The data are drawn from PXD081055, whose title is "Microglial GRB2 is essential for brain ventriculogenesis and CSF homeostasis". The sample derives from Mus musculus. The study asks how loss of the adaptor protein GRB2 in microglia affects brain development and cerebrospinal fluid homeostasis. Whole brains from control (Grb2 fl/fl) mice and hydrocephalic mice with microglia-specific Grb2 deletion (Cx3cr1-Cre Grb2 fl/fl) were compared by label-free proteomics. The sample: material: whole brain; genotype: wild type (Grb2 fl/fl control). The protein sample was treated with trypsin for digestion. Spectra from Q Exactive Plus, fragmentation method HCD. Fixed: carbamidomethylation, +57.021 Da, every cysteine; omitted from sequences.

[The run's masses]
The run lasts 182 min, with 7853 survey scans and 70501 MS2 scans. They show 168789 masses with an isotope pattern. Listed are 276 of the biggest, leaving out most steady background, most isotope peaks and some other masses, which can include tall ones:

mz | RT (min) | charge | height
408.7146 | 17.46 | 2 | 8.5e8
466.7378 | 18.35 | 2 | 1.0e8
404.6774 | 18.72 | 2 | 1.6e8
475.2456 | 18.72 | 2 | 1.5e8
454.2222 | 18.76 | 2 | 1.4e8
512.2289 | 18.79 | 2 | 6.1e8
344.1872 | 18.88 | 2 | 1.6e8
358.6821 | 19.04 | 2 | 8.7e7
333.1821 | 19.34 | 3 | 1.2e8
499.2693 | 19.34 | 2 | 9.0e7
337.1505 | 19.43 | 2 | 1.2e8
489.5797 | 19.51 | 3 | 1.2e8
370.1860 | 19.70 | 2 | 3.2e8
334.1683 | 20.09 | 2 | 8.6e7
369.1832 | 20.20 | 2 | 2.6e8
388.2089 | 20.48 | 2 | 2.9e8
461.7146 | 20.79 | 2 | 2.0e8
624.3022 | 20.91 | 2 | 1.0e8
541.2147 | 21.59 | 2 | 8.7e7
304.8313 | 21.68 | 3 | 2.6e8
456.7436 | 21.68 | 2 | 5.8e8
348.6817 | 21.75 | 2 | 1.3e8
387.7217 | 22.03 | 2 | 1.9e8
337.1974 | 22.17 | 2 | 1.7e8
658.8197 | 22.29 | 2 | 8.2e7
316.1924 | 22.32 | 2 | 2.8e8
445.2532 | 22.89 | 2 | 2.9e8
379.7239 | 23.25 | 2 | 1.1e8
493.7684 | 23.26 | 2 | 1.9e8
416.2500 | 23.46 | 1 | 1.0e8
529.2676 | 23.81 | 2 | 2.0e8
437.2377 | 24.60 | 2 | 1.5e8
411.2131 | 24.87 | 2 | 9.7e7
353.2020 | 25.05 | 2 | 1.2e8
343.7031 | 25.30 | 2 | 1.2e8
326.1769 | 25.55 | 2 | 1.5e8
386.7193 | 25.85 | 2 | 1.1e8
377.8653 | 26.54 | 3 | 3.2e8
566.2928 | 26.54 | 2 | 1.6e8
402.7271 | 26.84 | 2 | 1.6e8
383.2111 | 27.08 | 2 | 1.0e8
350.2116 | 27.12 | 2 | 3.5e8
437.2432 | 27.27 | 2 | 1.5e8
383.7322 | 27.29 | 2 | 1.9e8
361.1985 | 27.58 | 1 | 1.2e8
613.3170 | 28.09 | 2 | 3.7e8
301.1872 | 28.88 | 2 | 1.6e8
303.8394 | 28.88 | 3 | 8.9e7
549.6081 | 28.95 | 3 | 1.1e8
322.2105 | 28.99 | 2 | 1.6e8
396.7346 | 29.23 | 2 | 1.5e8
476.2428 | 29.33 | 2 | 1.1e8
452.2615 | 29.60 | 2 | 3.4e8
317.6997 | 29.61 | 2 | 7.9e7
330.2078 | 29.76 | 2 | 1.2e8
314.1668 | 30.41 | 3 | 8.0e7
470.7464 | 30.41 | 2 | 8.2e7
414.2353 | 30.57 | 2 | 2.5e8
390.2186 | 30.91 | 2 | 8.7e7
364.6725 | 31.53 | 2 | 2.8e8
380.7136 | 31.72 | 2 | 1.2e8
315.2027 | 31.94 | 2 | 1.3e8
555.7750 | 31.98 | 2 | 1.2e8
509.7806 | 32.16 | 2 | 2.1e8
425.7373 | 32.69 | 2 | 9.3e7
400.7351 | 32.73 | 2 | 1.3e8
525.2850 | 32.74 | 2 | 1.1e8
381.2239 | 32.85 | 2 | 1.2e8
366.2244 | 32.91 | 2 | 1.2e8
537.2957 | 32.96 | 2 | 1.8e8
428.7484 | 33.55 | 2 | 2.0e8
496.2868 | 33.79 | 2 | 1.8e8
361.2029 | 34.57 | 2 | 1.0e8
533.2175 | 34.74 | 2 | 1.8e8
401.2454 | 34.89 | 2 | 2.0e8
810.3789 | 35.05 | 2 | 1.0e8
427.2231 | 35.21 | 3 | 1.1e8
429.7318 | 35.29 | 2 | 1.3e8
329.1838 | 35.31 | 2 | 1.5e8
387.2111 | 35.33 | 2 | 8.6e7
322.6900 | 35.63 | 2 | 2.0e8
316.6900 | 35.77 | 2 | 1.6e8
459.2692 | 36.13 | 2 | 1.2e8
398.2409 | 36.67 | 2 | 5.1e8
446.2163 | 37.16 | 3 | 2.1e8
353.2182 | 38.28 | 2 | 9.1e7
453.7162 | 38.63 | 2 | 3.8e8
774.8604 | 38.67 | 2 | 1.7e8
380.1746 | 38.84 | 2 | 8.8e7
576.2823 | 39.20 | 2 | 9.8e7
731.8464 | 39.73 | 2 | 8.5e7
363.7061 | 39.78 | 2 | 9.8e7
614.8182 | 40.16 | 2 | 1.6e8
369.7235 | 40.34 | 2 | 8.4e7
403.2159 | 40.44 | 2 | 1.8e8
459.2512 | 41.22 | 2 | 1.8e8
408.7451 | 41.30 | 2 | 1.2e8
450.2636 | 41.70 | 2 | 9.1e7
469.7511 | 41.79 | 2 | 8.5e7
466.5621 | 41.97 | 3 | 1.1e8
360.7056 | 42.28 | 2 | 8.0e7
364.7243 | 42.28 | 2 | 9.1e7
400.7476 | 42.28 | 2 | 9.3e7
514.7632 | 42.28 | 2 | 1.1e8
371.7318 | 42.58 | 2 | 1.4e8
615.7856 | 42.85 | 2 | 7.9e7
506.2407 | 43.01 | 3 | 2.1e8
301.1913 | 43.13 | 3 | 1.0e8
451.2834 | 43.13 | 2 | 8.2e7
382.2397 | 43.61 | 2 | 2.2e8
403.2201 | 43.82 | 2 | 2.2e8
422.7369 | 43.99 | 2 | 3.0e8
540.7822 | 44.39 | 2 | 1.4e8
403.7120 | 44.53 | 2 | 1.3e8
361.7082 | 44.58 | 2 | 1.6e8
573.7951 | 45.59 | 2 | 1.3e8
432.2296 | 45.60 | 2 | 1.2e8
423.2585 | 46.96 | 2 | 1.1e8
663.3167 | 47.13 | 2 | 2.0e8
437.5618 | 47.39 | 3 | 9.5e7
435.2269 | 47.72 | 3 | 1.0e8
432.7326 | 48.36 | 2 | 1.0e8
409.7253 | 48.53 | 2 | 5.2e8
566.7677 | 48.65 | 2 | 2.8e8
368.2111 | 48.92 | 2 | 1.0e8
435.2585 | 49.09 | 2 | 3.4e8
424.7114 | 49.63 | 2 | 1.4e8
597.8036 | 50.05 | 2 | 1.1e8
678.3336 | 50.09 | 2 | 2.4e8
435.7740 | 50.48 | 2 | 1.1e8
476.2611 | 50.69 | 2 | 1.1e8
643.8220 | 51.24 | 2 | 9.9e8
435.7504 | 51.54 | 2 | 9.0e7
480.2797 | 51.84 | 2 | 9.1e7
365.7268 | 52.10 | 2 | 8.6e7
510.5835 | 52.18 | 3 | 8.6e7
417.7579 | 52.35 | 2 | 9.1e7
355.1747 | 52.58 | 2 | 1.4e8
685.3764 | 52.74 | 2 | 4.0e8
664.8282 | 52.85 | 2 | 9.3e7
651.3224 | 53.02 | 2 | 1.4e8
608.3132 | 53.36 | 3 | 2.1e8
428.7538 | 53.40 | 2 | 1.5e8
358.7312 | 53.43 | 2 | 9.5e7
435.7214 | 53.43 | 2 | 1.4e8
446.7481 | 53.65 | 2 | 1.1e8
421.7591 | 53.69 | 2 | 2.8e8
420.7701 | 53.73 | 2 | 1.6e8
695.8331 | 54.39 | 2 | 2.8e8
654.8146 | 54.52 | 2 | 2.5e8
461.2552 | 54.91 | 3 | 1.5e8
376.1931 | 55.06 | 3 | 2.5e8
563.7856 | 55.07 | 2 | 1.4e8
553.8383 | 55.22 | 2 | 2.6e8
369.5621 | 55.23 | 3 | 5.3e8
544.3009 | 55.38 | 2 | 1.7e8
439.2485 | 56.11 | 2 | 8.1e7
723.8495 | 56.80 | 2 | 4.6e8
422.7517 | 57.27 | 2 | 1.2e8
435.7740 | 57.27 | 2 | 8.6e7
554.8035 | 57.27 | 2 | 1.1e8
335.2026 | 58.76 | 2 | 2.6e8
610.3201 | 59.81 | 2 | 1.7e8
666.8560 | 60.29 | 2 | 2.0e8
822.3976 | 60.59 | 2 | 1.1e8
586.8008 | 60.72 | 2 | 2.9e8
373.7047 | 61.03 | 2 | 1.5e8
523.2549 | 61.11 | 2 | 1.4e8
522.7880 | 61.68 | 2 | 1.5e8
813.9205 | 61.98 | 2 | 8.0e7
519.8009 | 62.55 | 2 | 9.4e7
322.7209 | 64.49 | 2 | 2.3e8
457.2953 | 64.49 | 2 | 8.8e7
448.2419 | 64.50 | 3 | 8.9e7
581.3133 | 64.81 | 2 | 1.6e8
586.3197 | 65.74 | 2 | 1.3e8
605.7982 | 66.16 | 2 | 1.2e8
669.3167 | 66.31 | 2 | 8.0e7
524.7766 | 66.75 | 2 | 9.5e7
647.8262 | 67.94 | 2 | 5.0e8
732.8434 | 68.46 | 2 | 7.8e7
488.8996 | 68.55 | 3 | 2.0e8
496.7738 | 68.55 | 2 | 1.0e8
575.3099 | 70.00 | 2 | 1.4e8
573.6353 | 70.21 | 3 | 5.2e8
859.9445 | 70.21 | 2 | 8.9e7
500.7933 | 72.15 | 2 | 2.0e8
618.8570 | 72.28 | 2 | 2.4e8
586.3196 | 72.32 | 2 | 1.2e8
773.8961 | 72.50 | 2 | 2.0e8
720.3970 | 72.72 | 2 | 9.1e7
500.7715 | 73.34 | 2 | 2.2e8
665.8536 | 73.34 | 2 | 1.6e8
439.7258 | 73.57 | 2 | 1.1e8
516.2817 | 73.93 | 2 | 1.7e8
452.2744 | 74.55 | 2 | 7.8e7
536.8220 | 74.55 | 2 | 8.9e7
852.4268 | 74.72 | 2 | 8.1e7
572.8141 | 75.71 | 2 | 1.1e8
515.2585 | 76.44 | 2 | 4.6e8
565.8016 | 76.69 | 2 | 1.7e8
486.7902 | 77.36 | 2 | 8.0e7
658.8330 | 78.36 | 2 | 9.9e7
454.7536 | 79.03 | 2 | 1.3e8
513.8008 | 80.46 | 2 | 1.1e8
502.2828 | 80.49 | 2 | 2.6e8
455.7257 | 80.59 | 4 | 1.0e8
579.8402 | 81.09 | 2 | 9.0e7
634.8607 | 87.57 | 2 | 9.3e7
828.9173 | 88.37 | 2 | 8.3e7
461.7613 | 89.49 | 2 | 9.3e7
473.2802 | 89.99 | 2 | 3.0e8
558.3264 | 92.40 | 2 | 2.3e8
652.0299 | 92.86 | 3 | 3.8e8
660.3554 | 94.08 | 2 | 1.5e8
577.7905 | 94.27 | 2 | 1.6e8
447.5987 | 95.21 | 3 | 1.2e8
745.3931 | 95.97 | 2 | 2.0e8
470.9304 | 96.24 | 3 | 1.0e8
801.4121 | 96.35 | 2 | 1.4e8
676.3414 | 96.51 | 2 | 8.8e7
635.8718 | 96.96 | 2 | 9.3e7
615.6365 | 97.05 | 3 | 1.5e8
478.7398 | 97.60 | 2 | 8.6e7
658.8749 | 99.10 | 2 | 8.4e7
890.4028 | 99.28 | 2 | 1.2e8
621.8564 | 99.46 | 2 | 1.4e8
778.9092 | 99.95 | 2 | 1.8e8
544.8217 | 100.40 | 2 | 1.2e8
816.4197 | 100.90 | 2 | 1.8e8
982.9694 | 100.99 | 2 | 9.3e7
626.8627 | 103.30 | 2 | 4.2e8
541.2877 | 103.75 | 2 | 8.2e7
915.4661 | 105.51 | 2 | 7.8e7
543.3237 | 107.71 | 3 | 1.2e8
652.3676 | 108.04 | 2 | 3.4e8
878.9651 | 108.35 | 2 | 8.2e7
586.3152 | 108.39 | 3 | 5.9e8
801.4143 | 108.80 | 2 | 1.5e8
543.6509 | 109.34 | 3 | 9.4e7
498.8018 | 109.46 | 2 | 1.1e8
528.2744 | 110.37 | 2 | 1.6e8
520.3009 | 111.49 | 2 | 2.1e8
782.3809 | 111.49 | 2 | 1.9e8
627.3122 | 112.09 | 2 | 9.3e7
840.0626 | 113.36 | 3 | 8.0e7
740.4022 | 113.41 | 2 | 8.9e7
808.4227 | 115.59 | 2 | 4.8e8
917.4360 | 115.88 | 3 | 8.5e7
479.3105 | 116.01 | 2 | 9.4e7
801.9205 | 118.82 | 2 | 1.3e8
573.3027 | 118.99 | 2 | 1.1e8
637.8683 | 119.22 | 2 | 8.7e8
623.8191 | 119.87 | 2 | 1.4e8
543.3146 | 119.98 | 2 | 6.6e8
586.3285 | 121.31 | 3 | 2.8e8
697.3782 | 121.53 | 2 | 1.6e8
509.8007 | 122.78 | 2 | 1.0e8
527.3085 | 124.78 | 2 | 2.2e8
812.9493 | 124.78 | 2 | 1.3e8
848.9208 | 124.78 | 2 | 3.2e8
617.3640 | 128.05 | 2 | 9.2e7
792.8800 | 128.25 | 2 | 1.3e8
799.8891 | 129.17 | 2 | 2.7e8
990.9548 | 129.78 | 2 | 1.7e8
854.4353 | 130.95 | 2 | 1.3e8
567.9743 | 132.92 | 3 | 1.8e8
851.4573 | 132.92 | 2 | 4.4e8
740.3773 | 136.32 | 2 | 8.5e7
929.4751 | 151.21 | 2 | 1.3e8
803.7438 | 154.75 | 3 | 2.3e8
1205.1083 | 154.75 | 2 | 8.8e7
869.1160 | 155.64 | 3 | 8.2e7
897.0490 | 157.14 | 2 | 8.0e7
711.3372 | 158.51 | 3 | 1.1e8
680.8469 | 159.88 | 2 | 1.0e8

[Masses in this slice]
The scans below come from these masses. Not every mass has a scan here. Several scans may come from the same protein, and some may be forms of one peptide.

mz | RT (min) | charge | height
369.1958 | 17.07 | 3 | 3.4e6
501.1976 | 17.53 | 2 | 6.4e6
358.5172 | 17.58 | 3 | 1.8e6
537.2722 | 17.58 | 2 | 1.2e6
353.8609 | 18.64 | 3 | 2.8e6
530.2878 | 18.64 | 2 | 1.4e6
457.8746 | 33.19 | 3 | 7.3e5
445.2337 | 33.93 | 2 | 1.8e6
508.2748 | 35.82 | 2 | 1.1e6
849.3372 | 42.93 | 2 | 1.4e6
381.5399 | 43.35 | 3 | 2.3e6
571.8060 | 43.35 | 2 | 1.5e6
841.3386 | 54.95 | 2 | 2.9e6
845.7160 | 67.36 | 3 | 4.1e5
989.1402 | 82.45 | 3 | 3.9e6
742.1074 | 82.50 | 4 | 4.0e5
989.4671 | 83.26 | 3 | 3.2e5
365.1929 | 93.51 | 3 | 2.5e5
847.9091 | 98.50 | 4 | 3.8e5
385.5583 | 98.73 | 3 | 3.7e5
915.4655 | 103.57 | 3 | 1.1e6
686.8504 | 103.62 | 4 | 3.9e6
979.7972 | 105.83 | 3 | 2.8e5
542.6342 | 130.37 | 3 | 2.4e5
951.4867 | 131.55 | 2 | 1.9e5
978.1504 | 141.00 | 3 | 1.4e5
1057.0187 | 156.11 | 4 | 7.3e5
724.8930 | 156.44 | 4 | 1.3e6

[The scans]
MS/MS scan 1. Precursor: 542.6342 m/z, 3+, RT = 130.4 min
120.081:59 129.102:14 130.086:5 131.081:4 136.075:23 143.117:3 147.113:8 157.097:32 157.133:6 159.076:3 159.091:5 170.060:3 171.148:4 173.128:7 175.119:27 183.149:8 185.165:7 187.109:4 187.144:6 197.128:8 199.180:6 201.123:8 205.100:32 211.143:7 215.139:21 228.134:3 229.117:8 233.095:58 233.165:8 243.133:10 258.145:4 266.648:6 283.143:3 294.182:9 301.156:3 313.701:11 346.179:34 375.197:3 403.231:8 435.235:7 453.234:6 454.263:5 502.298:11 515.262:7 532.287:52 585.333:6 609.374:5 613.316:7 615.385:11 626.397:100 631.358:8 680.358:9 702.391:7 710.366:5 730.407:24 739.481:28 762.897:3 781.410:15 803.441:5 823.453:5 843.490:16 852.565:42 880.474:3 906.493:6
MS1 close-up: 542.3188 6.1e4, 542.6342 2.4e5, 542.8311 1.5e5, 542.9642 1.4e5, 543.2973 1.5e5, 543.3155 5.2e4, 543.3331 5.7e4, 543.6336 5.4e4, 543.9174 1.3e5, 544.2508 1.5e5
What each peak is: y1+ +R (175.12), y3+ +PY (435.24), y4+ +P (532.29), y4++ (266.65), y5+ +V (631.36), y6+ +A (702.39), y7+ +T (803.44), b2+ +VG (157.10), b6+ (613.32), b7+ +P (710.37), b8+ +L (823.45), y4-NH3+ (515.26), b9-H2O+ (906.49), a2+ (129.10), internal VPP (294.18), imm Y (136.08)
Sequences that fit:
1. VGLDDLPLTAVPPYR (prob. 0.99)

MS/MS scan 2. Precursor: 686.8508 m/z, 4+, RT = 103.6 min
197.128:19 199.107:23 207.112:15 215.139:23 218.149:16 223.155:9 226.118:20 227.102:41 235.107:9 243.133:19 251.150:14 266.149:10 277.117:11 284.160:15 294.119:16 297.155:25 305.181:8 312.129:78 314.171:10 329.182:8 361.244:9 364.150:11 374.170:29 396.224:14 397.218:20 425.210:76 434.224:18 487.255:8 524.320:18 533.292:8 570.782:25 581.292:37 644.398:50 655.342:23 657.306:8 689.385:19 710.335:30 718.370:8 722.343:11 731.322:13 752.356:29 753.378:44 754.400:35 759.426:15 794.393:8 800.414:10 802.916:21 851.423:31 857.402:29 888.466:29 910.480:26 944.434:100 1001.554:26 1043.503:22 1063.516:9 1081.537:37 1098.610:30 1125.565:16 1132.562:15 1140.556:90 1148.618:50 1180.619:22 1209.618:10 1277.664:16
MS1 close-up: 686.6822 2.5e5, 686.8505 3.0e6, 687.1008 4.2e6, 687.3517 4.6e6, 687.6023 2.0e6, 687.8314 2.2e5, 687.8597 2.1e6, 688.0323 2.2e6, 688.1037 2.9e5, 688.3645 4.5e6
What each peak is: y2+ +AK (218.15), y4+ +SE (434.22), y5+ +F (581.29), y6+ +E (710.34), y7+ +F (857.40), y8+ +S (944.43), y9+ +V (1043.50), y10+ +P (1140.56), y10++ (570.78), b3+ +SSH (312.13), b4+ +L (425.21), b7+ +PTE (752.36), b8+ +V (851.42), b11+ +TEK (1209.62), b14++ +PQA (753.38), b15++ +V (802.92), y3-H2O+ (329.18), b3-H2O+ (294.12), a4+ (397.22), internal VP (197.13), internal PT (199.11), internal SF-CO (207.11), internal HL-CO (223.16), internal PQ (226.12), internal SF (235.11), internal HL (251.15), internal PVS-H2O (266.15), internal FE (277.12), internal PVS (284.16), internal PQA (297.16), internal SFE (364.15), internal PQAV (396.22), internal PTEVTE (657.31)
Sequences that fit:
1. SSHLPTEVTEKPQAVPVSFEFSEAK (prob. 0.99)

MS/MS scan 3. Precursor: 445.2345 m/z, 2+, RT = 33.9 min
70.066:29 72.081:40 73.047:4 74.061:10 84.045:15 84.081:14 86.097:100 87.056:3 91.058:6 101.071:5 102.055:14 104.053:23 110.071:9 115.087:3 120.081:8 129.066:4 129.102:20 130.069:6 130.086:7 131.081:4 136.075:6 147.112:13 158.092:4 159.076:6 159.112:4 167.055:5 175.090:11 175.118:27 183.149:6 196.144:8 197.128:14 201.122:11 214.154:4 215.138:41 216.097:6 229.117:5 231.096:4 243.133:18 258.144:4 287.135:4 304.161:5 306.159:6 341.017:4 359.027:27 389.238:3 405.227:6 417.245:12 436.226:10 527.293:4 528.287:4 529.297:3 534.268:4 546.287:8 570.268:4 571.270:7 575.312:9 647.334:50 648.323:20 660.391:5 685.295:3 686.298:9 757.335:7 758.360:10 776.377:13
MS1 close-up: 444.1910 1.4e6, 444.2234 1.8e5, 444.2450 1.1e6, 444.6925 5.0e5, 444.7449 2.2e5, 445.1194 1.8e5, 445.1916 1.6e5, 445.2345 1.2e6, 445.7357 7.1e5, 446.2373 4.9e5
What each peak is: y1+ +R (175.12), y2+ +E (304.16), y3+ +I (417.25), y4+ +E (546.29), y5+ +T (647.33), y6+ +E (776.38), b2+ +LE (243.13), y1-NH3+ (158.09), y2-NH3+ (287.14), y6-H2O+ (758.36), a2+ (215.14), parent-H2O++ (436.23), internal ET (231.10), imm T (74.06), imm E-H2O (84.05), imm L/I (86.10), imm E (102.06)
Sequences that fit:
1. LETEIER (prob. 0.85)
2. LETELER (prob. 0.10)
Leucine and isoleucine cannot be told apart here.

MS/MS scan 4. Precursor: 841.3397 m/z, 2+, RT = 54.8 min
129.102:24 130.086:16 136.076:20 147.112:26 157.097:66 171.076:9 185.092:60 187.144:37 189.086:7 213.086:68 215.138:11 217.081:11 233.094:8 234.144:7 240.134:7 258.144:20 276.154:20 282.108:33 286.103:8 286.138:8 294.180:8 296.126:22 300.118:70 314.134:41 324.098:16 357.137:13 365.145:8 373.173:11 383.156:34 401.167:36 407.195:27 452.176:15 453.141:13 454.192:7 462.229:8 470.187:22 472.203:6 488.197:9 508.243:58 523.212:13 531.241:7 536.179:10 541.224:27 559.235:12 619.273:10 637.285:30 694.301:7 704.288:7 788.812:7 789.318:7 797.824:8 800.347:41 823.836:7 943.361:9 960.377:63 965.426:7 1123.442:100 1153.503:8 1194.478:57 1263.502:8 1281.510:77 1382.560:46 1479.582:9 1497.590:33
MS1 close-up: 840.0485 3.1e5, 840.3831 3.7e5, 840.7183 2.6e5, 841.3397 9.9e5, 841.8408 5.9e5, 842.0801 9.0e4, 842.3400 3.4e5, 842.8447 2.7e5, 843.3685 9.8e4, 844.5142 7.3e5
What each peak is: y1+ +K (147.11), y2+ +E (276.15), y3+ +M (407.20), y4+ +T (508.24), y5+ +E (637.29), y6+ +Y (800.35), y7+ +C (960.38), y8+ +Y (1123.44), y9+ +A (1194.48), y10+ +S (1281.51), y11+ +T (1382.56), y12+ +D (1497.59), y13++ +P (797.82), b2+ +SP (185.09), b3+ +D (300.12), b4+ +T (401.17), b5+ +S (488.20), b6+ +A (559.24), y1-H2O+ (129.10), y1-NH3+ (130.09), y2-H2O+ (258.14), y5-H2O+ (619.27), y7-NH3+ (943.36), y10-H2O+ (1263.50), y12-H2O+ (1479.58), y13-H2O++ (788.81), b3-H2O+ (282.11), b4-H2O+ (383.16), b5-H2O+ (470.19), b6-H2O+ (541.22), b7-H2O+ (704.29), a2+ (157.10), a4+ (373.17), a6+ (531.24), internal TS-H2O (171.08), internal TS (189.09), internal PD (213.09), internal DT (217.08), internal TM (233.09), internal PDT-H2O (296.13), internal PDT (314.13), internal YC (324.10), internal CYE (453.14), internal PDTSA (472.20), imm Y (136.08), y13-H2O++ M+1 (789.32)
Sequences that fit:
1. SPDTSAYCYETMEK (prob. 0.99)

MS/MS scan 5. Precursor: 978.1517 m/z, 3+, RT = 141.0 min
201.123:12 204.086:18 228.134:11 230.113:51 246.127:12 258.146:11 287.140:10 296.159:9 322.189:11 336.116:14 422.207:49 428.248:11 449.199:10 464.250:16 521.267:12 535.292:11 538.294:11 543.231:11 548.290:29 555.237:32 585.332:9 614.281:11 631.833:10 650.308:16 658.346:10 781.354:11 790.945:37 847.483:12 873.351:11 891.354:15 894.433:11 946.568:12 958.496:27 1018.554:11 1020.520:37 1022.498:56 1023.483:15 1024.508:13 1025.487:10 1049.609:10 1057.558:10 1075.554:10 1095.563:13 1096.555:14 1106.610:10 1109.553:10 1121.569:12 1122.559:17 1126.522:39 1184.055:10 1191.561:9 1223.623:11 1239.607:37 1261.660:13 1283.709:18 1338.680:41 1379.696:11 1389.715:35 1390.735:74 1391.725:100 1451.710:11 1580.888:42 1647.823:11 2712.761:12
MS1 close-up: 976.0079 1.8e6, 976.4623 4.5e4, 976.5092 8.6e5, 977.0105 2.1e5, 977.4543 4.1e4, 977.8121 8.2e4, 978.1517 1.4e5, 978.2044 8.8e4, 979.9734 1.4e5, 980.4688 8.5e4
What each peak is: y3+ +M(ox)QK (422.21), y4+ +V (521.27), y5+ +E (650.31), y6+ +M (781.35), y7+ +L (894.43), y9+ +GA (1022.50), y10+ +V (1121.57), y16+ (1647.82), y20++ (1020.52), b9+ (891.35), y2-NH3+ (258.15), y9-CH4SO+ (958.50), y10-CH4SO+ (1057.56), b9-H2O+ (873.35)
Sequences that fit:
1. SVSDGQESTPPTPAPTSGIVGALMEVM(ox)QK isolated at M+2 (prob. 0.90)

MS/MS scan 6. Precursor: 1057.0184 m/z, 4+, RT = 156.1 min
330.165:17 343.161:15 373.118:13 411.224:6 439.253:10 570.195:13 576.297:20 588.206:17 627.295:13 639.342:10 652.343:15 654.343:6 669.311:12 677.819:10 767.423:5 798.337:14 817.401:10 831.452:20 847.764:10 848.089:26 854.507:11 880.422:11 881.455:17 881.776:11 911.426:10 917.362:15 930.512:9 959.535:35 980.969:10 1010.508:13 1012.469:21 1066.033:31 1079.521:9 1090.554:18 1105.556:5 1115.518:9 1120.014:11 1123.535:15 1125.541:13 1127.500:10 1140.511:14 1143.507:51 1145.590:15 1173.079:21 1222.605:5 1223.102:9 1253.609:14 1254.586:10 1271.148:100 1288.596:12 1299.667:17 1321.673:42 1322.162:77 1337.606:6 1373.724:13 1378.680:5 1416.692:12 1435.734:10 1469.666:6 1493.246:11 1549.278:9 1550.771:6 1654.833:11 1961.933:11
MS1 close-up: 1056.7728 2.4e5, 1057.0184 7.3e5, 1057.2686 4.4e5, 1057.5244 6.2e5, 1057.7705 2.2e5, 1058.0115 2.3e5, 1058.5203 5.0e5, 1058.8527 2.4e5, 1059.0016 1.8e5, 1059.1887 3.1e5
What each peak is: y5+ (639.34), y7+ +EI (881.46), y8+ +E (1010.51), y9+ +D (1125.54), y10+ +Y (1288.60), y11+ +K (1416.69), y16++ (980.97), y18++ +GI (1066.03), y19++ +D (1123.54), y20++ +V (1173.08), y21++ +V (1222.61), y22++ +P (1271.15), y22+++ (847.76), y23++ +T (1321.67), y27++ (1549.28), b3+ +SLE (330.17), b8+ (917.36), b10+ +PI (1127.50), b13+ +IDN (1469.67), b12-H2O+ (1337.61), b18-NH3+ (1961.93), internal IDN (343.16), internal PCD (373.12), internal PVVD (411.22), internal PIID (439.25), internal PCDNT (588.21), y21++ M+1 (1223.10)
Sequences that fit:
1. SLEPCDNTPIIDNITPVVDGISAEKEKYDEEITSLYR isolated at M+1 (prob. 0.75)
2. SLEPCDNTPIIDN(deam)ITPVVDGISAEKEKYDEEITSLYR (prob. 0.10)
Either deamidation, or the instrument picked a heavier isotope.

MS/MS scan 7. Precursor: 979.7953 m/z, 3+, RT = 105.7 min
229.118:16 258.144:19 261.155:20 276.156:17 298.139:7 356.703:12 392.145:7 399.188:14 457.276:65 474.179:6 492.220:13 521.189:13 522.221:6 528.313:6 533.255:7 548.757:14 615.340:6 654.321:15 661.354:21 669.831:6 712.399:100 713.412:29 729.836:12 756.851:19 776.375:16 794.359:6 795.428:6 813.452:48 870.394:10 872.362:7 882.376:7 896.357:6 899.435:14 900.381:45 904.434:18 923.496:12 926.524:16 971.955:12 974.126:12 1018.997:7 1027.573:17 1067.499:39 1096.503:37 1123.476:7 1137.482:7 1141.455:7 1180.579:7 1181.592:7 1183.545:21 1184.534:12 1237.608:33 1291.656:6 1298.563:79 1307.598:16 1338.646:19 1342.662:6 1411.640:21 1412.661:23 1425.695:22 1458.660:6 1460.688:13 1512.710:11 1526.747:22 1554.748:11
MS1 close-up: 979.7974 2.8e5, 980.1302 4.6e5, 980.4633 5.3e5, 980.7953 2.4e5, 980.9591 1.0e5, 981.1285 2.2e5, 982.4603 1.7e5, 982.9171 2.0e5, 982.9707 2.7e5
What each peak is: y2+ +EK (276.16), y4+ +QE (533.26), y5+ +K (661.35), y6+ +D (776.38), y7+ +Q (904.43), y8+ +Y (1067.50), y9+ +L (1180.58), y10+ +G (1237.61), y11+ +T (1338.65), y11++ (669.83), y12+ +S (1425.70), y13+ +T (1526.75), b8+ (900.38), b10+ +PV (1096.50), b10++ (548.76), b11+ +S (1183.55), b12+ +D (1298.56), b13+ +L (1411.64), b14+ +T (1512.71), b14++ (756.85), y2-H2O+ (258.14), b8-H2O+ (882.38), b17-H2O++ (870.39), parent-NH3+++ (974.13), internal DL (229.12), internal PVSD (399.19), y9+ M+1 (1181.59)
Sequences that fit:
1. (pyro)-QGFPDRESPVSDLTSTGLYQDKQEEK (prob. 0.99)

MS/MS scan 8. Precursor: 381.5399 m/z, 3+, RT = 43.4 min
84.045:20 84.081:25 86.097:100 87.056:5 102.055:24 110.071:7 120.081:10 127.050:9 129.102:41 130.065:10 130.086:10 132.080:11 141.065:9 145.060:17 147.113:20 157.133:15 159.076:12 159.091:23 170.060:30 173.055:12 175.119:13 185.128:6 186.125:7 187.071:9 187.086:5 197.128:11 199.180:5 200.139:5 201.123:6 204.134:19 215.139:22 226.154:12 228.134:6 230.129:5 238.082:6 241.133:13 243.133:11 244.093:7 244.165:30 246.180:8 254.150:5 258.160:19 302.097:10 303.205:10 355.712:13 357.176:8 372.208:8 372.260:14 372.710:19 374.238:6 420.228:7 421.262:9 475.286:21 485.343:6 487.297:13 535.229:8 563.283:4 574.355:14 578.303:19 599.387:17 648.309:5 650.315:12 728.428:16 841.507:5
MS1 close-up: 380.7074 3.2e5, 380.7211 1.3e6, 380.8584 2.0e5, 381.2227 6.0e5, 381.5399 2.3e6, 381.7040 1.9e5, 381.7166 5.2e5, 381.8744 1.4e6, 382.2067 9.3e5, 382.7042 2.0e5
What each peak is: y1+ +K (147.11), y2+ +P (244.17), y3+ +K (372.26), y4+ +I (485.34), y5+ +N (599.39), y6+ +E (728.43), y7+ +L (841.51), y7++ (421.26), b2+ +N(deam)G (173.06), b3+ +E (302.10), y1-H2O+ (129.10), y1-NH3+ (130.09), y2-H2O+ (226.15), y6-H2O++ (355.71), a2+ (145.06), internal LEN (357.18), imm E-H2O (84.05), imm K-NH3 (84.08), imm L/I (86.10), imm N (87.06), imm E (102.06)
Sequences that fit:
1. N(deam)GELENIKPK (prob. 0.95)

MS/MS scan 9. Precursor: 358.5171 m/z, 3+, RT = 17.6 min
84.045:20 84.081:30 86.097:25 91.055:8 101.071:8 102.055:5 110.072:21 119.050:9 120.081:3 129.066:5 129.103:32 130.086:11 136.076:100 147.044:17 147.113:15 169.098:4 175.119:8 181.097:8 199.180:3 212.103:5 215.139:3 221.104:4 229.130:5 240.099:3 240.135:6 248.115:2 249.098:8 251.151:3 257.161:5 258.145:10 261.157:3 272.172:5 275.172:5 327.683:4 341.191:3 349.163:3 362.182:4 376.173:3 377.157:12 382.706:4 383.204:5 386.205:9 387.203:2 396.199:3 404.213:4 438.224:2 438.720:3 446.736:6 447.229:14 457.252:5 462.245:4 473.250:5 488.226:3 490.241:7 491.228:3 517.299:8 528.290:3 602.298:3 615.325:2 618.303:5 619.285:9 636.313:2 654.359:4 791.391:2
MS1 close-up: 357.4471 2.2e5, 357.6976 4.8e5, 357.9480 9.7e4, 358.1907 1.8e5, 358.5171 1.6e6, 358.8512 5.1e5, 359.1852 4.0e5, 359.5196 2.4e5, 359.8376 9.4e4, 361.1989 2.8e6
What each peak is: y1+ +K (147.11), y2+ +Q (275.17), y3+ +E (404.21), y4+ +L (517.30), y5+ +H (654.36), y5++ (327.68), y1-H2O+ (129.10), y1-NH3+ (130.09), y2-H2O+ (257.16), y2-NH3+ (258.15), y3-H2O+ (386.21), y6-H2O++ (382.71), y7-H2O++ (446.74), y7-NH3++ (447.23), internal HL (251.15), imm E-H2O (84.05), imm K-NH3 (84.08), imm L/I (86.10), imm Q (101.07), imm E (102.06), imm H (110.07), imm Y (136.08)
Sequences that fit:
1. YQQHLEQK (prob. 0.99)

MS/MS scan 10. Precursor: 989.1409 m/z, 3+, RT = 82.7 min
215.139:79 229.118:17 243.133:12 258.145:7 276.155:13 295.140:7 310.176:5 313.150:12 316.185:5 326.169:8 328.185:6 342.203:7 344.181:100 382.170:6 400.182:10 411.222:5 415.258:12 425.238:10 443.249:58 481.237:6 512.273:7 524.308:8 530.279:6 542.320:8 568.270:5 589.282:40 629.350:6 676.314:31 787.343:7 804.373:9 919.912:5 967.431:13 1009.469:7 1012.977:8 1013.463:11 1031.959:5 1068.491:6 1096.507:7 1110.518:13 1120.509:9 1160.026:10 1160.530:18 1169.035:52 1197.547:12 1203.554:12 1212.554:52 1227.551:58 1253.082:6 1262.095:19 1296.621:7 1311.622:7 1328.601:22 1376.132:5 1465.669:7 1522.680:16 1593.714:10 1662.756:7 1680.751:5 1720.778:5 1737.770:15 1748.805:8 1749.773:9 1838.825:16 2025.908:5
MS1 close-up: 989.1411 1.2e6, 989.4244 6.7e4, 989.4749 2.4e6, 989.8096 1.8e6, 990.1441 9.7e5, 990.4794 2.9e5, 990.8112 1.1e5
What each peak is: y2+ +EK (276.16), y5+ +PTD (589.28), y6+ +S (676.31), y7+ +Q (804.37), y8+ +Y (967.43), y10+ +PY (1227.55), y11+ +T (1328.60), y12+ +H (1465.67), y13+ +G (1522.68), y14+ +A (1593.71), y15+ +S (1680.75), y16+ +G (1737.77), y17+ +T (1838.83), y17++ (919.91), y21++ (1120.51), y22++ +P (1169.04), y23++ +S (1212.55), y24++ +V (1262.10), y25++ +V (1311.62), y26++ +E (1376.13), b2+ +TL (215.14), b3+ +E (344.18), b4+ +V (443.25), b5+ +V (542.32), b6+ +S (629.35), y2-H2O+ (258.15), y7-NH3+ (787.34), y22-H2O++ (1160.03), y22-NH3++ (1160.53), y23-H2O++ (1203.55), y24-H2O++ (1253.08), b3-H2O+ (326.17), b4-H2O+ (425.24), b5-H2O+ (524.31), a3+ (316.19), a4+ (415.26), internal EV (229.12), internal LE (243.13), internal PSQ-H2O (295.14), internal EVV-H2O (310.18), internal PSQ (313.15), internal EVV (328.19), internal LEV (342.20), internal SPSQ (400.18)
Sequences that fit:
1. TLEVVSPSQSVTGSAGHTPYYQSPTDEK (prob. 0.99)

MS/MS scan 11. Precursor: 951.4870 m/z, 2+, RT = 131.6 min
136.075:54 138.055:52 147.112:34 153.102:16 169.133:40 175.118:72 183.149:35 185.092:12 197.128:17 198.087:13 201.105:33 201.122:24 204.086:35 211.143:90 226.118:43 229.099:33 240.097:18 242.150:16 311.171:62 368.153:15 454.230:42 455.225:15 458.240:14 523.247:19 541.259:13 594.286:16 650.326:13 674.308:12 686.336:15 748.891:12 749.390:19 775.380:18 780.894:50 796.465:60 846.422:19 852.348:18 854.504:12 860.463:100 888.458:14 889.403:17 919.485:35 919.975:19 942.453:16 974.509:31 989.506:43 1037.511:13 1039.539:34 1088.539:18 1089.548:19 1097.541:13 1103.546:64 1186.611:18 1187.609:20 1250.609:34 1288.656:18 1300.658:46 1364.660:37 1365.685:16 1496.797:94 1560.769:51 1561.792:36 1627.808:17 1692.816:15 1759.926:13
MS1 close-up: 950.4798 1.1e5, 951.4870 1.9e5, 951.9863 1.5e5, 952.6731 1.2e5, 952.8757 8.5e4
What each peak is: y1+ +R (175.12), y5+ (650.33), y7+ +PL (860.46), y8+ +E (989.51), y9+ +N (1103.55), y10+ +F (1250.61), y11+ +N (1364.66), y13+ +PV (1560.77), y13++ (780.89), b2+ +IP (211.14), y7-CH4SO+ (796.47), y10-CH4SO+ (1186.61), y11-CH4SO+ (1300.66), y13-CH4SO++ (748.89), a2+ (183.15), parent-CH4SO++ (919.49), internal PVN (311.17), internal NEPL (454.23), internal PVNF (458.24), internal PMPVNF (686.34), y13-CH4SO++ M+1 (749.39), y10-CH4SO+ M+1 (1187.61)
Sequences that fit:
1. IPMPVNFNEPLSM(ox)LQR (prob. 0.99)

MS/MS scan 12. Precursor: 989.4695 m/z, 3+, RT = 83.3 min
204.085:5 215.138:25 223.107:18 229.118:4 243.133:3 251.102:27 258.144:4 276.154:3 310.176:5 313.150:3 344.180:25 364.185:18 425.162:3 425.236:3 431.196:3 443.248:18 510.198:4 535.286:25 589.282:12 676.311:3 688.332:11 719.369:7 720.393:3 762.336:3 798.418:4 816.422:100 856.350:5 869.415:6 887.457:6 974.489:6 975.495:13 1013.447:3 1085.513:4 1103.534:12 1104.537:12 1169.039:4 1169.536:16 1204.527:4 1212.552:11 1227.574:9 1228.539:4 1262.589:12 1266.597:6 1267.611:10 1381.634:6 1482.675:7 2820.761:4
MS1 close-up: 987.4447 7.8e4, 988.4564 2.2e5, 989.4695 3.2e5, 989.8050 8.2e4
Against scan 10, the neutral mass is about 0.99 Da heavier. Recurring here: scan 10's b2+, b3+, b4+, y2+, y5+ and y6+. Moved by the same mass, divided by the ion's charge: that scan's y10+ to 1228.54, y22++ to 1169.54, y24++ to 1262.59.
What each peak is: y2+ +EK (276.15), y5+ +PTD (589.28), y6+ +S (676.31), y10+ (1228.54), y13++ +GHT (762.34), y19++ (1013.45), y22++ +PSQ (1169.54), y24++ +VS (1262.59), b2+ +TL (215.14), b3+ +E (344.18), b4+ +V (443.25), y2-H2O+ (258.14), y23-NH3++ (1204.53), b4-H2O+ (425.24), internal PSQ (313.15)
Sequences that fit:
1. TLEVVSPSQSVTGSAGHTPYYQ(deam)SPTDEK (prob. 0.85)

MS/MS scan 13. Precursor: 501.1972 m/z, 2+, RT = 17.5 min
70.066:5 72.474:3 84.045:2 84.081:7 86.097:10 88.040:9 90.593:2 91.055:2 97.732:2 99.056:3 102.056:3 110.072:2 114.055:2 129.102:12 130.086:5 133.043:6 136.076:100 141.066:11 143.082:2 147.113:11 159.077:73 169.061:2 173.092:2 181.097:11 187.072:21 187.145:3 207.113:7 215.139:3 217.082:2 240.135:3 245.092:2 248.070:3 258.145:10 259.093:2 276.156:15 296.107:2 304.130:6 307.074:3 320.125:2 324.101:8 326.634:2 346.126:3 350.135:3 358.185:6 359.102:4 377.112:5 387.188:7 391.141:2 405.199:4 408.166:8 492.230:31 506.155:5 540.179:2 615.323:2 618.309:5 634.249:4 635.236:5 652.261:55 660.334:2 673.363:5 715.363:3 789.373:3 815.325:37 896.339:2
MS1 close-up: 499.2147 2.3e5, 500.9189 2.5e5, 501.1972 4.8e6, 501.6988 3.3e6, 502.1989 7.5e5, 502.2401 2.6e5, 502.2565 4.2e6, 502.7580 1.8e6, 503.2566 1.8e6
What each peak is: y1+ +K (147.11), y2+ +E (276.16), y3+ +E (405.20), y4+ +S (492.23), y5+ +C (652.26), y5++ (326.63), y6+ +Y (815.33), y6++ (408.17), b2+ +DA (187.07), b3+ +Y (350.14), y1-H2O+ (129.10), y1-NH3+ (130.09), y2-H2O+ (258.15), y3-H2O+ (387.19), y5-H2O+ (634.25), y5-NH3+ (635.24), b2-H2O+ (169.06), a1+ (88.04), a2+ (159.08), internal SE (217.08), internal CS (248.07), internal EE (259.09), internal YC-CO (296.11), internal YC (324.10), internal SEE (346.13), internal CSE-H2O (359.10), internal CSE (377.11), internal CSEE (506.16), internal YCSE (540.18), imm E-H2O (84.05), imm K-NH3 (84.08), imm E (102.06), imm C(cam) (133.04), imm Y (136.08)
Sequences that fit:
1. DAYCSEEK (prob. 0.99)

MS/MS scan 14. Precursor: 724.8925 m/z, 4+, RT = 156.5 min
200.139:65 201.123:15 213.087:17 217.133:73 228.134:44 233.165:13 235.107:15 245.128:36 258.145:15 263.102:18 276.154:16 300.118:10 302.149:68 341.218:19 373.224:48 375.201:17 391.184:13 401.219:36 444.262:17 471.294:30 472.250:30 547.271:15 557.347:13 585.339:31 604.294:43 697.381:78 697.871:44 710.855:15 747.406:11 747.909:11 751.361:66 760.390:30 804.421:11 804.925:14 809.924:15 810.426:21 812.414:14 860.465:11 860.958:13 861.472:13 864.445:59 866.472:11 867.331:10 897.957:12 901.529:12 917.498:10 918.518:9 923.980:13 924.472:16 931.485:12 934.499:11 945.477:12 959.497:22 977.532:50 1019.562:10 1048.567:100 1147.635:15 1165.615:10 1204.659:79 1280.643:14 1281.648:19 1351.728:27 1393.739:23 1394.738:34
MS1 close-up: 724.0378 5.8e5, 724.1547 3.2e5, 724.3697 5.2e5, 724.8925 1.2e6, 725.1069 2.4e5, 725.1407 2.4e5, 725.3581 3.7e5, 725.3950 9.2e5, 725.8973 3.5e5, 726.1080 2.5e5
What each peak is: y4+ (471.29), y6+ +PE (697.38), y7+ +D (812.41), y12+ (1393.74), y15++ +LNV (860.47), b2+ +NL (228.13), b3+ +I (341.22), b9+ (931.49), a2+ (200.14), y12+ M+1 (1394.74)
Sequences that fit:
1. NLISPDLGVVFLNVPENLKDPEPNIK, carrying a sodium ion in place of a proton (+21.982 Da) at an undetermined site (prob. 0.40)

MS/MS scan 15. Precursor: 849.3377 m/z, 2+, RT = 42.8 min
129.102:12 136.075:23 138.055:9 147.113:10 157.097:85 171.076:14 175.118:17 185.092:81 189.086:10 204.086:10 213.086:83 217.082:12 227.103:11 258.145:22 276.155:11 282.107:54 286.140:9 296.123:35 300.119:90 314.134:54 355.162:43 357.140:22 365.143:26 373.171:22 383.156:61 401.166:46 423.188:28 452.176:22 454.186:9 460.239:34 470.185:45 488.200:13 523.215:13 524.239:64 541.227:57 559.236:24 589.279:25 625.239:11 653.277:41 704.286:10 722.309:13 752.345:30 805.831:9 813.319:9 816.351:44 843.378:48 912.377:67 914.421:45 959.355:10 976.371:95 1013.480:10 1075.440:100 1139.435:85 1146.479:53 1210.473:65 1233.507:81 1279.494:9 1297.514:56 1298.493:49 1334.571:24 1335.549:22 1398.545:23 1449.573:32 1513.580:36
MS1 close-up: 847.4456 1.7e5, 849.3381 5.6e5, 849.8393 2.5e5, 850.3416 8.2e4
Relative to scan 4, this peptide measures about 16.00 Da heavier. Recurring here: that scan's b2+, b3+, b4+, b5+, b6+, y1+ and y2+. Shifted by that mass: scan 4's y3+ to 423.19, y4+ to 524.24, y5+ to 653.28, y6+ to 816.35, y7+ to 976.37.
What each peak is: y1+ +K (147.11), y2+ +E (276.16), y3+ +M(ox) (423.19), y4+ +T (524.24), y5+ +E (653.28), y6+ +Y (816.35), y7+ +C (976.37), y8+ +Y (1139.44), y9+ +A (1210.47), y10+ +S (1297.51), y11+ +T (1398.55), y12+ +D (1513.58), y13++ +P (805.83), b2+ +SP (185.09), b3+ +D (300.12), b4+ +T (401.17), b5+ +S (488.20), b6+ +A (559.24), y1-H2O+ (129.10), y2-H2O+ (258.15), y4-CH4SO+ (460.24), y5-CH4SO+ (589.28), y6-CH4SO+ (752.35), y7-CH4SO+ (912.38), y7-NH3+ (959.36), y8-CH4SO+ (1075.44), y9-CH4SO+ (1146.48), y10-CH4SO+ (1233.51), y10-H2O+ (1279.49), b3-H2O+ (282.11), b4-H2O+ (383.16), b5-H2O+ (470.19), b6-H2O+ (541.23), b7-H2O+ (704.29), a2+ (157.10), a4+ (373.17), internal TS-H2O (171.08), internal TS (189.09), internal PD (213.09), internal DT (217.08), internal PDT-H2O (296.12), internal PDT (314.13), imm Y (136.08)
Sequences that fit:
1. SPDTSAYCYETM(ox)EK (prob. 0.99)

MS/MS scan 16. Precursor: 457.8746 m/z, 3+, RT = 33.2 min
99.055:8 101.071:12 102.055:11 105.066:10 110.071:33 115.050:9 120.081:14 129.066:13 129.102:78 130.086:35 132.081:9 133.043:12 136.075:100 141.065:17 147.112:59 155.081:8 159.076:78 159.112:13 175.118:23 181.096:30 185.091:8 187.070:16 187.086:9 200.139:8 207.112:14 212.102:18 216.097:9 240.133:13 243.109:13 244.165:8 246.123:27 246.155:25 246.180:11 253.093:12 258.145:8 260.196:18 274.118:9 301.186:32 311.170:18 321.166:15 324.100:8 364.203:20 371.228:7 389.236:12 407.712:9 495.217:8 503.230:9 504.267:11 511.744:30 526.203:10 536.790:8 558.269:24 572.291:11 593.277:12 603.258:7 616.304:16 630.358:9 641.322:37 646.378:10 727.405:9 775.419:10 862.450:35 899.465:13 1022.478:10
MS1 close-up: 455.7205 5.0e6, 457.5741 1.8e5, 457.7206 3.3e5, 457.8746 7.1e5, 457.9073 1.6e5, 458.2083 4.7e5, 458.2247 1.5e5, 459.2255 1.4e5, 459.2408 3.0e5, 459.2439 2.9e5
Compared with scan 13, the neutral mass is about 370.22 Da heavier. Shared peaks include that scan's b2+ and y1+. Shifted by that mass, divided by the ion's charge: scan 13's y2+ to 646.38 (y5+ here), y3+ to 775.42 (y6+ here), y4+ to 862.45 (y7+ here), y5+ to 1022.48 (y8+ here), y5++ to 511.74 (y8++ here).
What each peak is: y1+ +K (147.11), y2+ +L (260.20), y3+ +E (389.24), y5+ +EK (646.38), y6+ +E (775.42), y7+ +S (862.45), y8+ +C (1022.48), y8++ (511.74), y9++ +Y (593.28), b2+ +DA (187.07), y1-H2O+ (129.10), y1-NH3+ (130.09), y3-H2O+ (371.23), y8-NH3++ (503.23), a2+ (159.08), imm E (102.06), imm C(cam) (133.04), imm Y (136.08)
Sequences that fit:
1. DAYCSEEKELK (prob. 0.99)

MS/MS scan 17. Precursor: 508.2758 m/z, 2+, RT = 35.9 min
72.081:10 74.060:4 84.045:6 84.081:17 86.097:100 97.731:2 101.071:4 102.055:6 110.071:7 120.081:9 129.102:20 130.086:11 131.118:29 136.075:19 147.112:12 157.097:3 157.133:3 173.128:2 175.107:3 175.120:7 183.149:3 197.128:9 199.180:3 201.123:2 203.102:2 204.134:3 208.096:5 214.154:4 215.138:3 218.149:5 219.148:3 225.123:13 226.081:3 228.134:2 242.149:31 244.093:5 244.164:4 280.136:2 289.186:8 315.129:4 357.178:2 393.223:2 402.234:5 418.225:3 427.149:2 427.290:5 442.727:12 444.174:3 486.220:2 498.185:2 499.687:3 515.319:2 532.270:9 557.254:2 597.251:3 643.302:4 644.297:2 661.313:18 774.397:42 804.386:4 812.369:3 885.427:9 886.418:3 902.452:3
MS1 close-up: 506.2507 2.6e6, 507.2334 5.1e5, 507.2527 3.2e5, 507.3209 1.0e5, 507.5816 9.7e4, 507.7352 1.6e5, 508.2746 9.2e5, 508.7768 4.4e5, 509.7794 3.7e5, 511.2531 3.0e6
What each peak is: y1+ +K (147.11), y2+ +A (218.15), y3+ +A (289.19), y4+ +E (418.23), y5+ +N (532.27), y6+ +E (661.31), y7+ +I (774.40), y8+ +Q (902.45), b2+ +LQ (242.15), y1-H2O+ (129.10), y1-NH3+ (130.09), y2-NH3+ (201.12), y6-H2O+ (643.30), y8-NH3+ (885.43), y8-H2O++ (442.73), b2-NH3+ (225.12), a2+ (214.15), internal EN-H2O (226.08), internal EN (244.09), internal NEA (315.13), internal IEN (357.18), internal ENEA (444.17), internal IENE (486.22), imm E-H2O (84.05), imm K-NH3 (84.08), imm L/I (86.10), imm Q (101.07), imm E (102.06)
Sequences that fit:
1. LQIENEAAK (prob. 0.99)

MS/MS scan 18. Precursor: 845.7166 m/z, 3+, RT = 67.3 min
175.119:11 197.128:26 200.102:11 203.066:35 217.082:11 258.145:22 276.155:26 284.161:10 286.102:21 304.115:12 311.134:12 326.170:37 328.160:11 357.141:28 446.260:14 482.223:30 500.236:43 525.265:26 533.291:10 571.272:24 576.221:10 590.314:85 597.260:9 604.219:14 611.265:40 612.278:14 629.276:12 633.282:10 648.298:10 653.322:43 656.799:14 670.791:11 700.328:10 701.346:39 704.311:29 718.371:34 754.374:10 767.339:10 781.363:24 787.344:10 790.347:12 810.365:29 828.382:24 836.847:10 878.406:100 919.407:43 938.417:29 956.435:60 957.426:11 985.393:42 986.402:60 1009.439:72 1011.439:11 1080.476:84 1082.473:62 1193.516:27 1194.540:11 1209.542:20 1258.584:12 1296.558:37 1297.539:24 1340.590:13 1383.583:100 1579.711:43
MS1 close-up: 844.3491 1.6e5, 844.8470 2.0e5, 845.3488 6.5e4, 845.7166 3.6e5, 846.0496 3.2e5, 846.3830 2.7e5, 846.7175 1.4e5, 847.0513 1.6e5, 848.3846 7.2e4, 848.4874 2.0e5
What each peak is: y2+ +EK (276.16), y4+ +GL (446.26), y5+ +S (533.29), y6+ +G (590.31), y7+ +Q (718.37), y8+ +C (878.41), y9+ +M (1009.44), y10+ +A (1080.48), y11+ +E (1209.54), y12+ +S (1296.56), y13+ +S (1383.58), y15+ +PV (1579.71), y15++ (790.35), b2+ +SD (203.07), b3+ +T (304.12), b5+ +PV (500.24), b6+ +E (629.28), b8+ +AQ (828.38), b9+ +Q (956.44), y2-H2O+ (258.15), y7-NH3+ (701.35), y15-H2O++ (781.36), b3-H2O+ (286.10), b5-H2O+ (482.22), b6-H2O+ (611.27), b8-H2O+ (810.37), b9-H2O+ (938.42), internal PV (197.13), internal AQ (200.10), internal DT (217.08), internal PVS (284.16), internal PVE (326.17), internal AQQ (328.16), internal PVEAQ (525.27), internal PVSSEA (571.27), internal PVEAQQ (653.32)
Sequences that fit:
1. SDTPVEAQQPVSSEAMCQGSGLEK (prob. 0.99)

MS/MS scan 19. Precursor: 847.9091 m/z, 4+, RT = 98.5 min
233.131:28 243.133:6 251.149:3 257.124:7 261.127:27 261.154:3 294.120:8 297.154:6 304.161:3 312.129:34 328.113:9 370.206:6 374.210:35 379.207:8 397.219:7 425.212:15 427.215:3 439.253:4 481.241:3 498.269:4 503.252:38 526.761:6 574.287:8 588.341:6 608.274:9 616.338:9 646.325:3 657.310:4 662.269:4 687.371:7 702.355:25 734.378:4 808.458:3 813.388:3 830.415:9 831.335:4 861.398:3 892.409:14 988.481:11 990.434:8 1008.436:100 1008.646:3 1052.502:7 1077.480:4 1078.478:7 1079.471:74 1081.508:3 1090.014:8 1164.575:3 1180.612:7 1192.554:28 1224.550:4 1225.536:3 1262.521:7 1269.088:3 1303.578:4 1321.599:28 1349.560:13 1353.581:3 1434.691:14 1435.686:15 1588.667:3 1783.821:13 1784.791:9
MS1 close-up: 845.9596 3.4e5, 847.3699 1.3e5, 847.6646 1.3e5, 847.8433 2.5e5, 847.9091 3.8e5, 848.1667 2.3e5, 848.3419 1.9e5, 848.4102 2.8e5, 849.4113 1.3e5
What each peak is: y2+ +ER (304.16), y5+ +DEN (662.27), y7+ +AK (861.40), y8+ +E (990.43), y9+ +S (1077.48), y10+ +F (1224.55), y11+ +E (1353.58), y15+ (1783.82), y15++ (892.41), y19++ (1090.01), y22++ +TEK (1269.09), y26+++ (988.48), b3+ +SSH (312.13), b4+ +L (425.21), b10+ (1081.51), b3-H2O+ (294.12), a4+ (397.22), y9+ M+1 (1078.48)
Sequences that fit:
1. SSHLPTEVTEKPQAVPVSFEFSEAKDENER isolated at M+1 (prob. 0.80)
2. SSHLPTEVTEKPQ(deam)AVPVSFEFSEAKDENER (prob. 0.05)
Either deamidation, or the instrument picked a heavier isotope.

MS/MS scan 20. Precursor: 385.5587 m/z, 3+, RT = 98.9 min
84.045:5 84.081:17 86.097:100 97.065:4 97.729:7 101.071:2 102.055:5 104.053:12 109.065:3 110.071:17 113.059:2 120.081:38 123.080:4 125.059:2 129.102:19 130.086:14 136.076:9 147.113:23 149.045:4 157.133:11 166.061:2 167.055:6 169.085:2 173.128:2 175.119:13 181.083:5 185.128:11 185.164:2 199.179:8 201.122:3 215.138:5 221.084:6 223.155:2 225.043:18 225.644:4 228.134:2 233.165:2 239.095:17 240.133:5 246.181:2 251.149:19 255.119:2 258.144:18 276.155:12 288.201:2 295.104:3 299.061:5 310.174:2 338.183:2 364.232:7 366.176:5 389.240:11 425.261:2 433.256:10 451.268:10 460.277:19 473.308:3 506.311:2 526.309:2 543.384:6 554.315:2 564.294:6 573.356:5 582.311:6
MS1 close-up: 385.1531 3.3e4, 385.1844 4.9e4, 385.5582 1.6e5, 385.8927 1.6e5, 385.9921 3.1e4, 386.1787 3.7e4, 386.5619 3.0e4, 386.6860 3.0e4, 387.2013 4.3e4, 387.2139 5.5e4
What each peak is: y1+ +K (147.11), y2+ +E (276.16), y3+ +L (389.24), y4+ +A (460.28), y5+ +L (573.36), b2+ +LH (251.15), b3+ +I (364.23), b4+ +S (451.27), b5+ +M (582.31), y1-H2O+ (129.10), y1-NH3+ (130.09), y2-H2O+ (258.14), b4-H2O+ (433.26), b5-H2O+ (564.29), a2+ (223.16), a5+ (554.32), internal LA-CO (157.13), internal IS-CO (173.13), internal LA (185.13), internal IS (201.12), internal HIS (338.18), imm E-H2O (84.05), imm K-NH3 (84.08), imm L/I (86.10), imm E (102.06), imm M (104.05), imm H (110.07)
Sequences that fit:
1. LHISMLALEK (prob. 0.99)

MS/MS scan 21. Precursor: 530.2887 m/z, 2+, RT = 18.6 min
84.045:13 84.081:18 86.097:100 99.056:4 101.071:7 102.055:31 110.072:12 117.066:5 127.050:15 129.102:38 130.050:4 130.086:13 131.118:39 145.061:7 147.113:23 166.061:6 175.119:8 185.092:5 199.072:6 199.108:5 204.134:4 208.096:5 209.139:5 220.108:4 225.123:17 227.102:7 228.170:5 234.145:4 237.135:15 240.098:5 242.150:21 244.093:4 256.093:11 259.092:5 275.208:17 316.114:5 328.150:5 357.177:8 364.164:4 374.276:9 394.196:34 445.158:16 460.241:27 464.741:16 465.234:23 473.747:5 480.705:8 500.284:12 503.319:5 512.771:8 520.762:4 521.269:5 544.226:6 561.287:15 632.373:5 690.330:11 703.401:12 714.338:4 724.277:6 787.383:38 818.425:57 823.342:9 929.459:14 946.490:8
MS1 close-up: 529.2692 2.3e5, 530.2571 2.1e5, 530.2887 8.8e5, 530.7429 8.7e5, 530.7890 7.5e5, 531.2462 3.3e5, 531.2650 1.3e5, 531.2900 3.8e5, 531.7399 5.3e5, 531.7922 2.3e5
What each peak is: y1+ +K (147.11), y2+ +K (275.21), y3+ +V (374.28), y4+ +E (503.32), y6+ +AE (703.40), y7+ +D (818.43), y8+ +Q (946.49), y8++ (473.75), b2+ +LQ (242.15), b3+ +D (357.18), y1-H2O+ (129.10), y1-NH3+ (130.09), y8-NH3+ (929.46), y8-H2O++ (464.74), y8-NH3++ (465.23), b2-NH3+ (225.12), internal VK (228.17), internal QD (244.09), internal EE (259.09), internal DAE (316.11), internal DAEE (445.16), imm E-H2O (84.05), imm K-NH3 (84.08), imm L/I (86.10), imm Q (101.07), imm E (102.06)
Sequences that fit:
1. LQDAEEVKK (prob. 0.99)

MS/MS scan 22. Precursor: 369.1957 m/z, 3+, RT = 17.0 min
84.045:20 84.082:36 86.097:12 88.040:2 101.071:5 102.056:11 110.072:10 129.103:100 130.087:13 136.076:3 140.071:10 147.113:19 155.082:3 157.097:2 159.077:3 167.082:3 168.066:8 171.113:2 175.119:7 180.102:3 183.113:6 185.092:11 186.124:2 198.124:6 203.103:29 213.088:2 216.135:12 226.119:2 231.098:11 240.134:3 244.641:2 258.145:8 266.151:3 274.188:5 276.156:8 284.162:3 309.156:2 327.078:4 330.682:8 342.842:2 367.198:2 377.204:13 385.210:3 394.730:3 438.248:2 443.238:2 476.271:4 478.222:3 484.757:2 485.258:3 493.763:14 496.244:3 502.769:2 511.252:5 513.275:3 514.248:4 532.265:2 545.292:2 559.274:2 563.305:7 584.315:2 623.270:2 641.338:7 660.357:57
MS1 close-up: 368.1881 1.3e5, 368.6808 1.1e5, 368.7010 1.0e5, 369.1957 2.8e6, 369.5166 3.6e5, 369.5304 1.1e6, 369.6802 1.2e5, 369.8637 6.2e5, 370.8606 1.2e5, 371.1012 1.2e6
What each peak is: y1+ +K (147.11), y2+ +E (276.16), y3+ +T (377.20), y4+ +V (476.27), y5+ +S (563.31), y6+ +P (660.36), y6++ (330.68), y7++ +K (394.73), y8++ +S (438.25), y9++ +E (502.77), b2+ +TE (231.10), y1-H2O+ (129.10), y1-NH3+ (130.09), y2-H2O+ (258.15), y3-H2O++ (180.10), y5-H2O+ (545.29), y9-H2O++ (493.76), b2-H2O+ (213.09), a2+ (203.10), internal PSV-H2O (266.15), internal PSV (284.16), internal PSVT (385.21), internal PSVTE (514.25), imm E-H2O (84.05), imm K-NH3 (84.08), imm E (102.06)
Sequences that fit:
1. TESKPSVTEK (prob. 0.99)

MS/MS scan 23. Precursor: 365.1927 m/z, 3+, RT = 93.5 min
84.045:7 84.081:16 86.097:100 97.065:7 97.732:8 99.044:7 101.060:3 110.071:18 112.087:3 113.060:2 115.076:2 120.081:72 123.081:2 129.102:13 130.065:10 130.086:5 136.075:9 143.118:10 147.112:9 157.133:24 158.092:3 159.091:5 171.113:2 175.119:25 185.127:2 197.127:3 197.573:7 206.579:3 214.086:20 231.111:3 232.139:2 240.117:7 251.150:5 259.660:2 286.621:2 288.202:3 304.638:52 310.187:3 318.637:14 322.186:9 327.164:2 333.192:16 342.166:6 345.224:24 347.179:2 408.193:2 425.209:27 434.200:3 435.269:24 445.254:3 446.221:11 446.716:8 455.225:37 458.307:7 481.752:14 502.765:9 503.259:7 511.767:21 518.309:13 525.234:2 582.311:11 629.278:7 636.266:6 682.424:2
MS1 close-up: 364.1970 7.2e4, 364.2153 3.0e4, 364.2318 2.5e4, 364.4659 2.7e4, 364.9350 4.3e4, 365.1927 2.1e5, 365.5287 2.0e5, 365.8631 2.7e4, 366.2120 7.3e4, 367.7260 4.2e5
What each peak is: y1+ +R (175.12), y2+ +I (288.20), y3+ +G (345.22), y4+ +L (458.31), y8++ (455.23), y9++ +I (511.77), b2+ +AI (185.13), b6+ (636.27), y1-NH3+ (158.09), y5-NH3++ (304.64), y8-H2O++ (446.22), y8-NH3++ (446.72), y9-H2O++ (502.77), y9-NH3++ (503.26), a2+ (157.13), internal IG-CO (143.12), internal IG (171.11), imm L/I (86.10), imm R-NH3 (112.09)
Sequences that fit:
1. AIGNIELGIR plus a calcium ion in place of two protons (+37.947 Da), site not determined (prob. 0.90)

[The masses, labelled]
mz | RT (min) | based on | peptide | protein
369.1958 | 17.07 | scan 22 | TESKPSVTEK | Map1b
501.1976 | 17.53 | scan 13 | DAYCSEEK | Map1b
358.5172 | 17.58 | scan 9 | YQQHLEQK | Wdr47
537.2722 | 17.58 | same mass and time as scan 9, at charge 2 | YQQHLEQK | Wdr47
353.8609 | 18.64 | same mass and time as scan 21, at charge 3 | LQDAEEVKK | Kif5c
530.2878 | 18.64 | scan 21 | LQDAEEVKK | Kif5c
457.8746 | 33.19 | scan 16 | DAYCSEEKELK | Map1b
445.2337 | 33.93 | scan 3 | LETEIER | Ttc7b (or a close relative)
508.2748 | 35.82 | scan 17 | LQIENEAAK | Kif5c
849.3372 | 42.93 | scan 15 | SPDTSAYCYETM(ox)EK | Map1b
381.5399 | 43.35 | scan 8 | N(deam)GELENIKPK | Pafah1b2
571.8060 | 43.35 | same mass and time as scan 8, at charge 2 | N(deam)GELENIKPK | Pafah1b2
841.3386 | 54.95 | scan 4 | SPDTSAYCYETMEK | Map1b
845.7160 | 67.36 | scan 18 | SDTPVEAQQPVSSEAMCQGSGLEK | Wdr47
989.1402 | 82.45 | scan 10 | TLEVVSPSQSVTGSAGHTPYYQSPTDEK | Map1b
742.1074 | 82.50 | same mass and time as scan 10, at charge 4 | TLEVVSPSQSVTGSAGHTPYYQSPTDEK | Map1b
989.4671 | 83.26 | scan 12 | TLEVVSPSQSVTGSAGHTPYYQ(deam)SPTDEK | Map1b
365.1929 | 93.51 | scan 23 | AIGNIELGIR and a calcium ion in place of two protons (+37.947 Da), position not fixed by the fragments | Map1b
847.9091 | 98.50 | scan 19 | SSHLPTEVTEKPQAVPVSFEFSEAKDENER isolated at M+1 (uncertain) | Map1b
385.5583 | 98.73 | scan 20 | LHISMLALEK | Wdr47
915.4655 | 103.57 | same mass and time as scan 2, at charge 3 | SSHLPTEVTEKPQAVPVSFEFSEAK | Map1b
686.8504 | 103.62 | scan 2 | SSHLPTEVTEKPQAVPVSFEFSEAK | Map1b
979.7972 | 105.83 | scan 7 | (pyro)-QGFPDRESPVSDLTSTGLYQDKQEEK | Map1b
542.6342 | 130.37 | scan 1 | VGLDDLPLTAVPPYR | Ttc7b
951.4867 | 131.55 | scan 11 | IPMPVNFNEPLSM(ox)LQR | Osbp (or a close relative)
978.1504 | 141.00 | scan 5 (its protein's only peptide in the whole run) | SVSDGQESTPPTPAPTSGIVGALMEVM(ox)QK isolated at M+2 | Wasl (rests on one peptide)
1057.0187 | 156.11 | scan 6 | SLEPCDNTPIIDNITPVVDGISAEKEKYDEEITSLYR isolated at M+1 (uncertain) | Kif5c
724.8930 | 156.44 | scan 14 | NLISPDLGVVFLNVPENLKDPEPNIK with a sodium ion in place of a proton (+21.982 Da); the site is not settled (only a guess) | Map1b, if the peptide is right

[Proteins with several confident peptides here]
- Scans 1 and 3: 2 peptides of Tetratricopeptide repeat protein 7B (Ttc7b, E9Q6P5). These scans cover residues 10-16 and 123-137 of its 843 residues. 1 of the peptides could also come from a close relative.
- Scans 2, 4, 7, 10, 12, 13, 15, 16, 19, 22 and 23: 9 peptides of Microtubule-associated protein 1B (Map1b, P14873). These scans cover residues 55-64, 596-605, 1221-1231, 1312-1369, 1431-1456 and 2030-2043 of its 2464 residues. Scan 14 may belong here too.
- Scans 6, 17 and 21: 3 peptides of Kinesin heavy chain isoform 5C (Kif5c, P28738). These scans cover residues 389-425, 472-480 and 692-700 of its 956 residues.
- Scans 9, 18 and 20: 3 peptides of WD repeat-containing protein 47 (Wdr47, Q8CGF6). These scans cover residues 27-36, 378-401 and 437-444 of its 920 residues.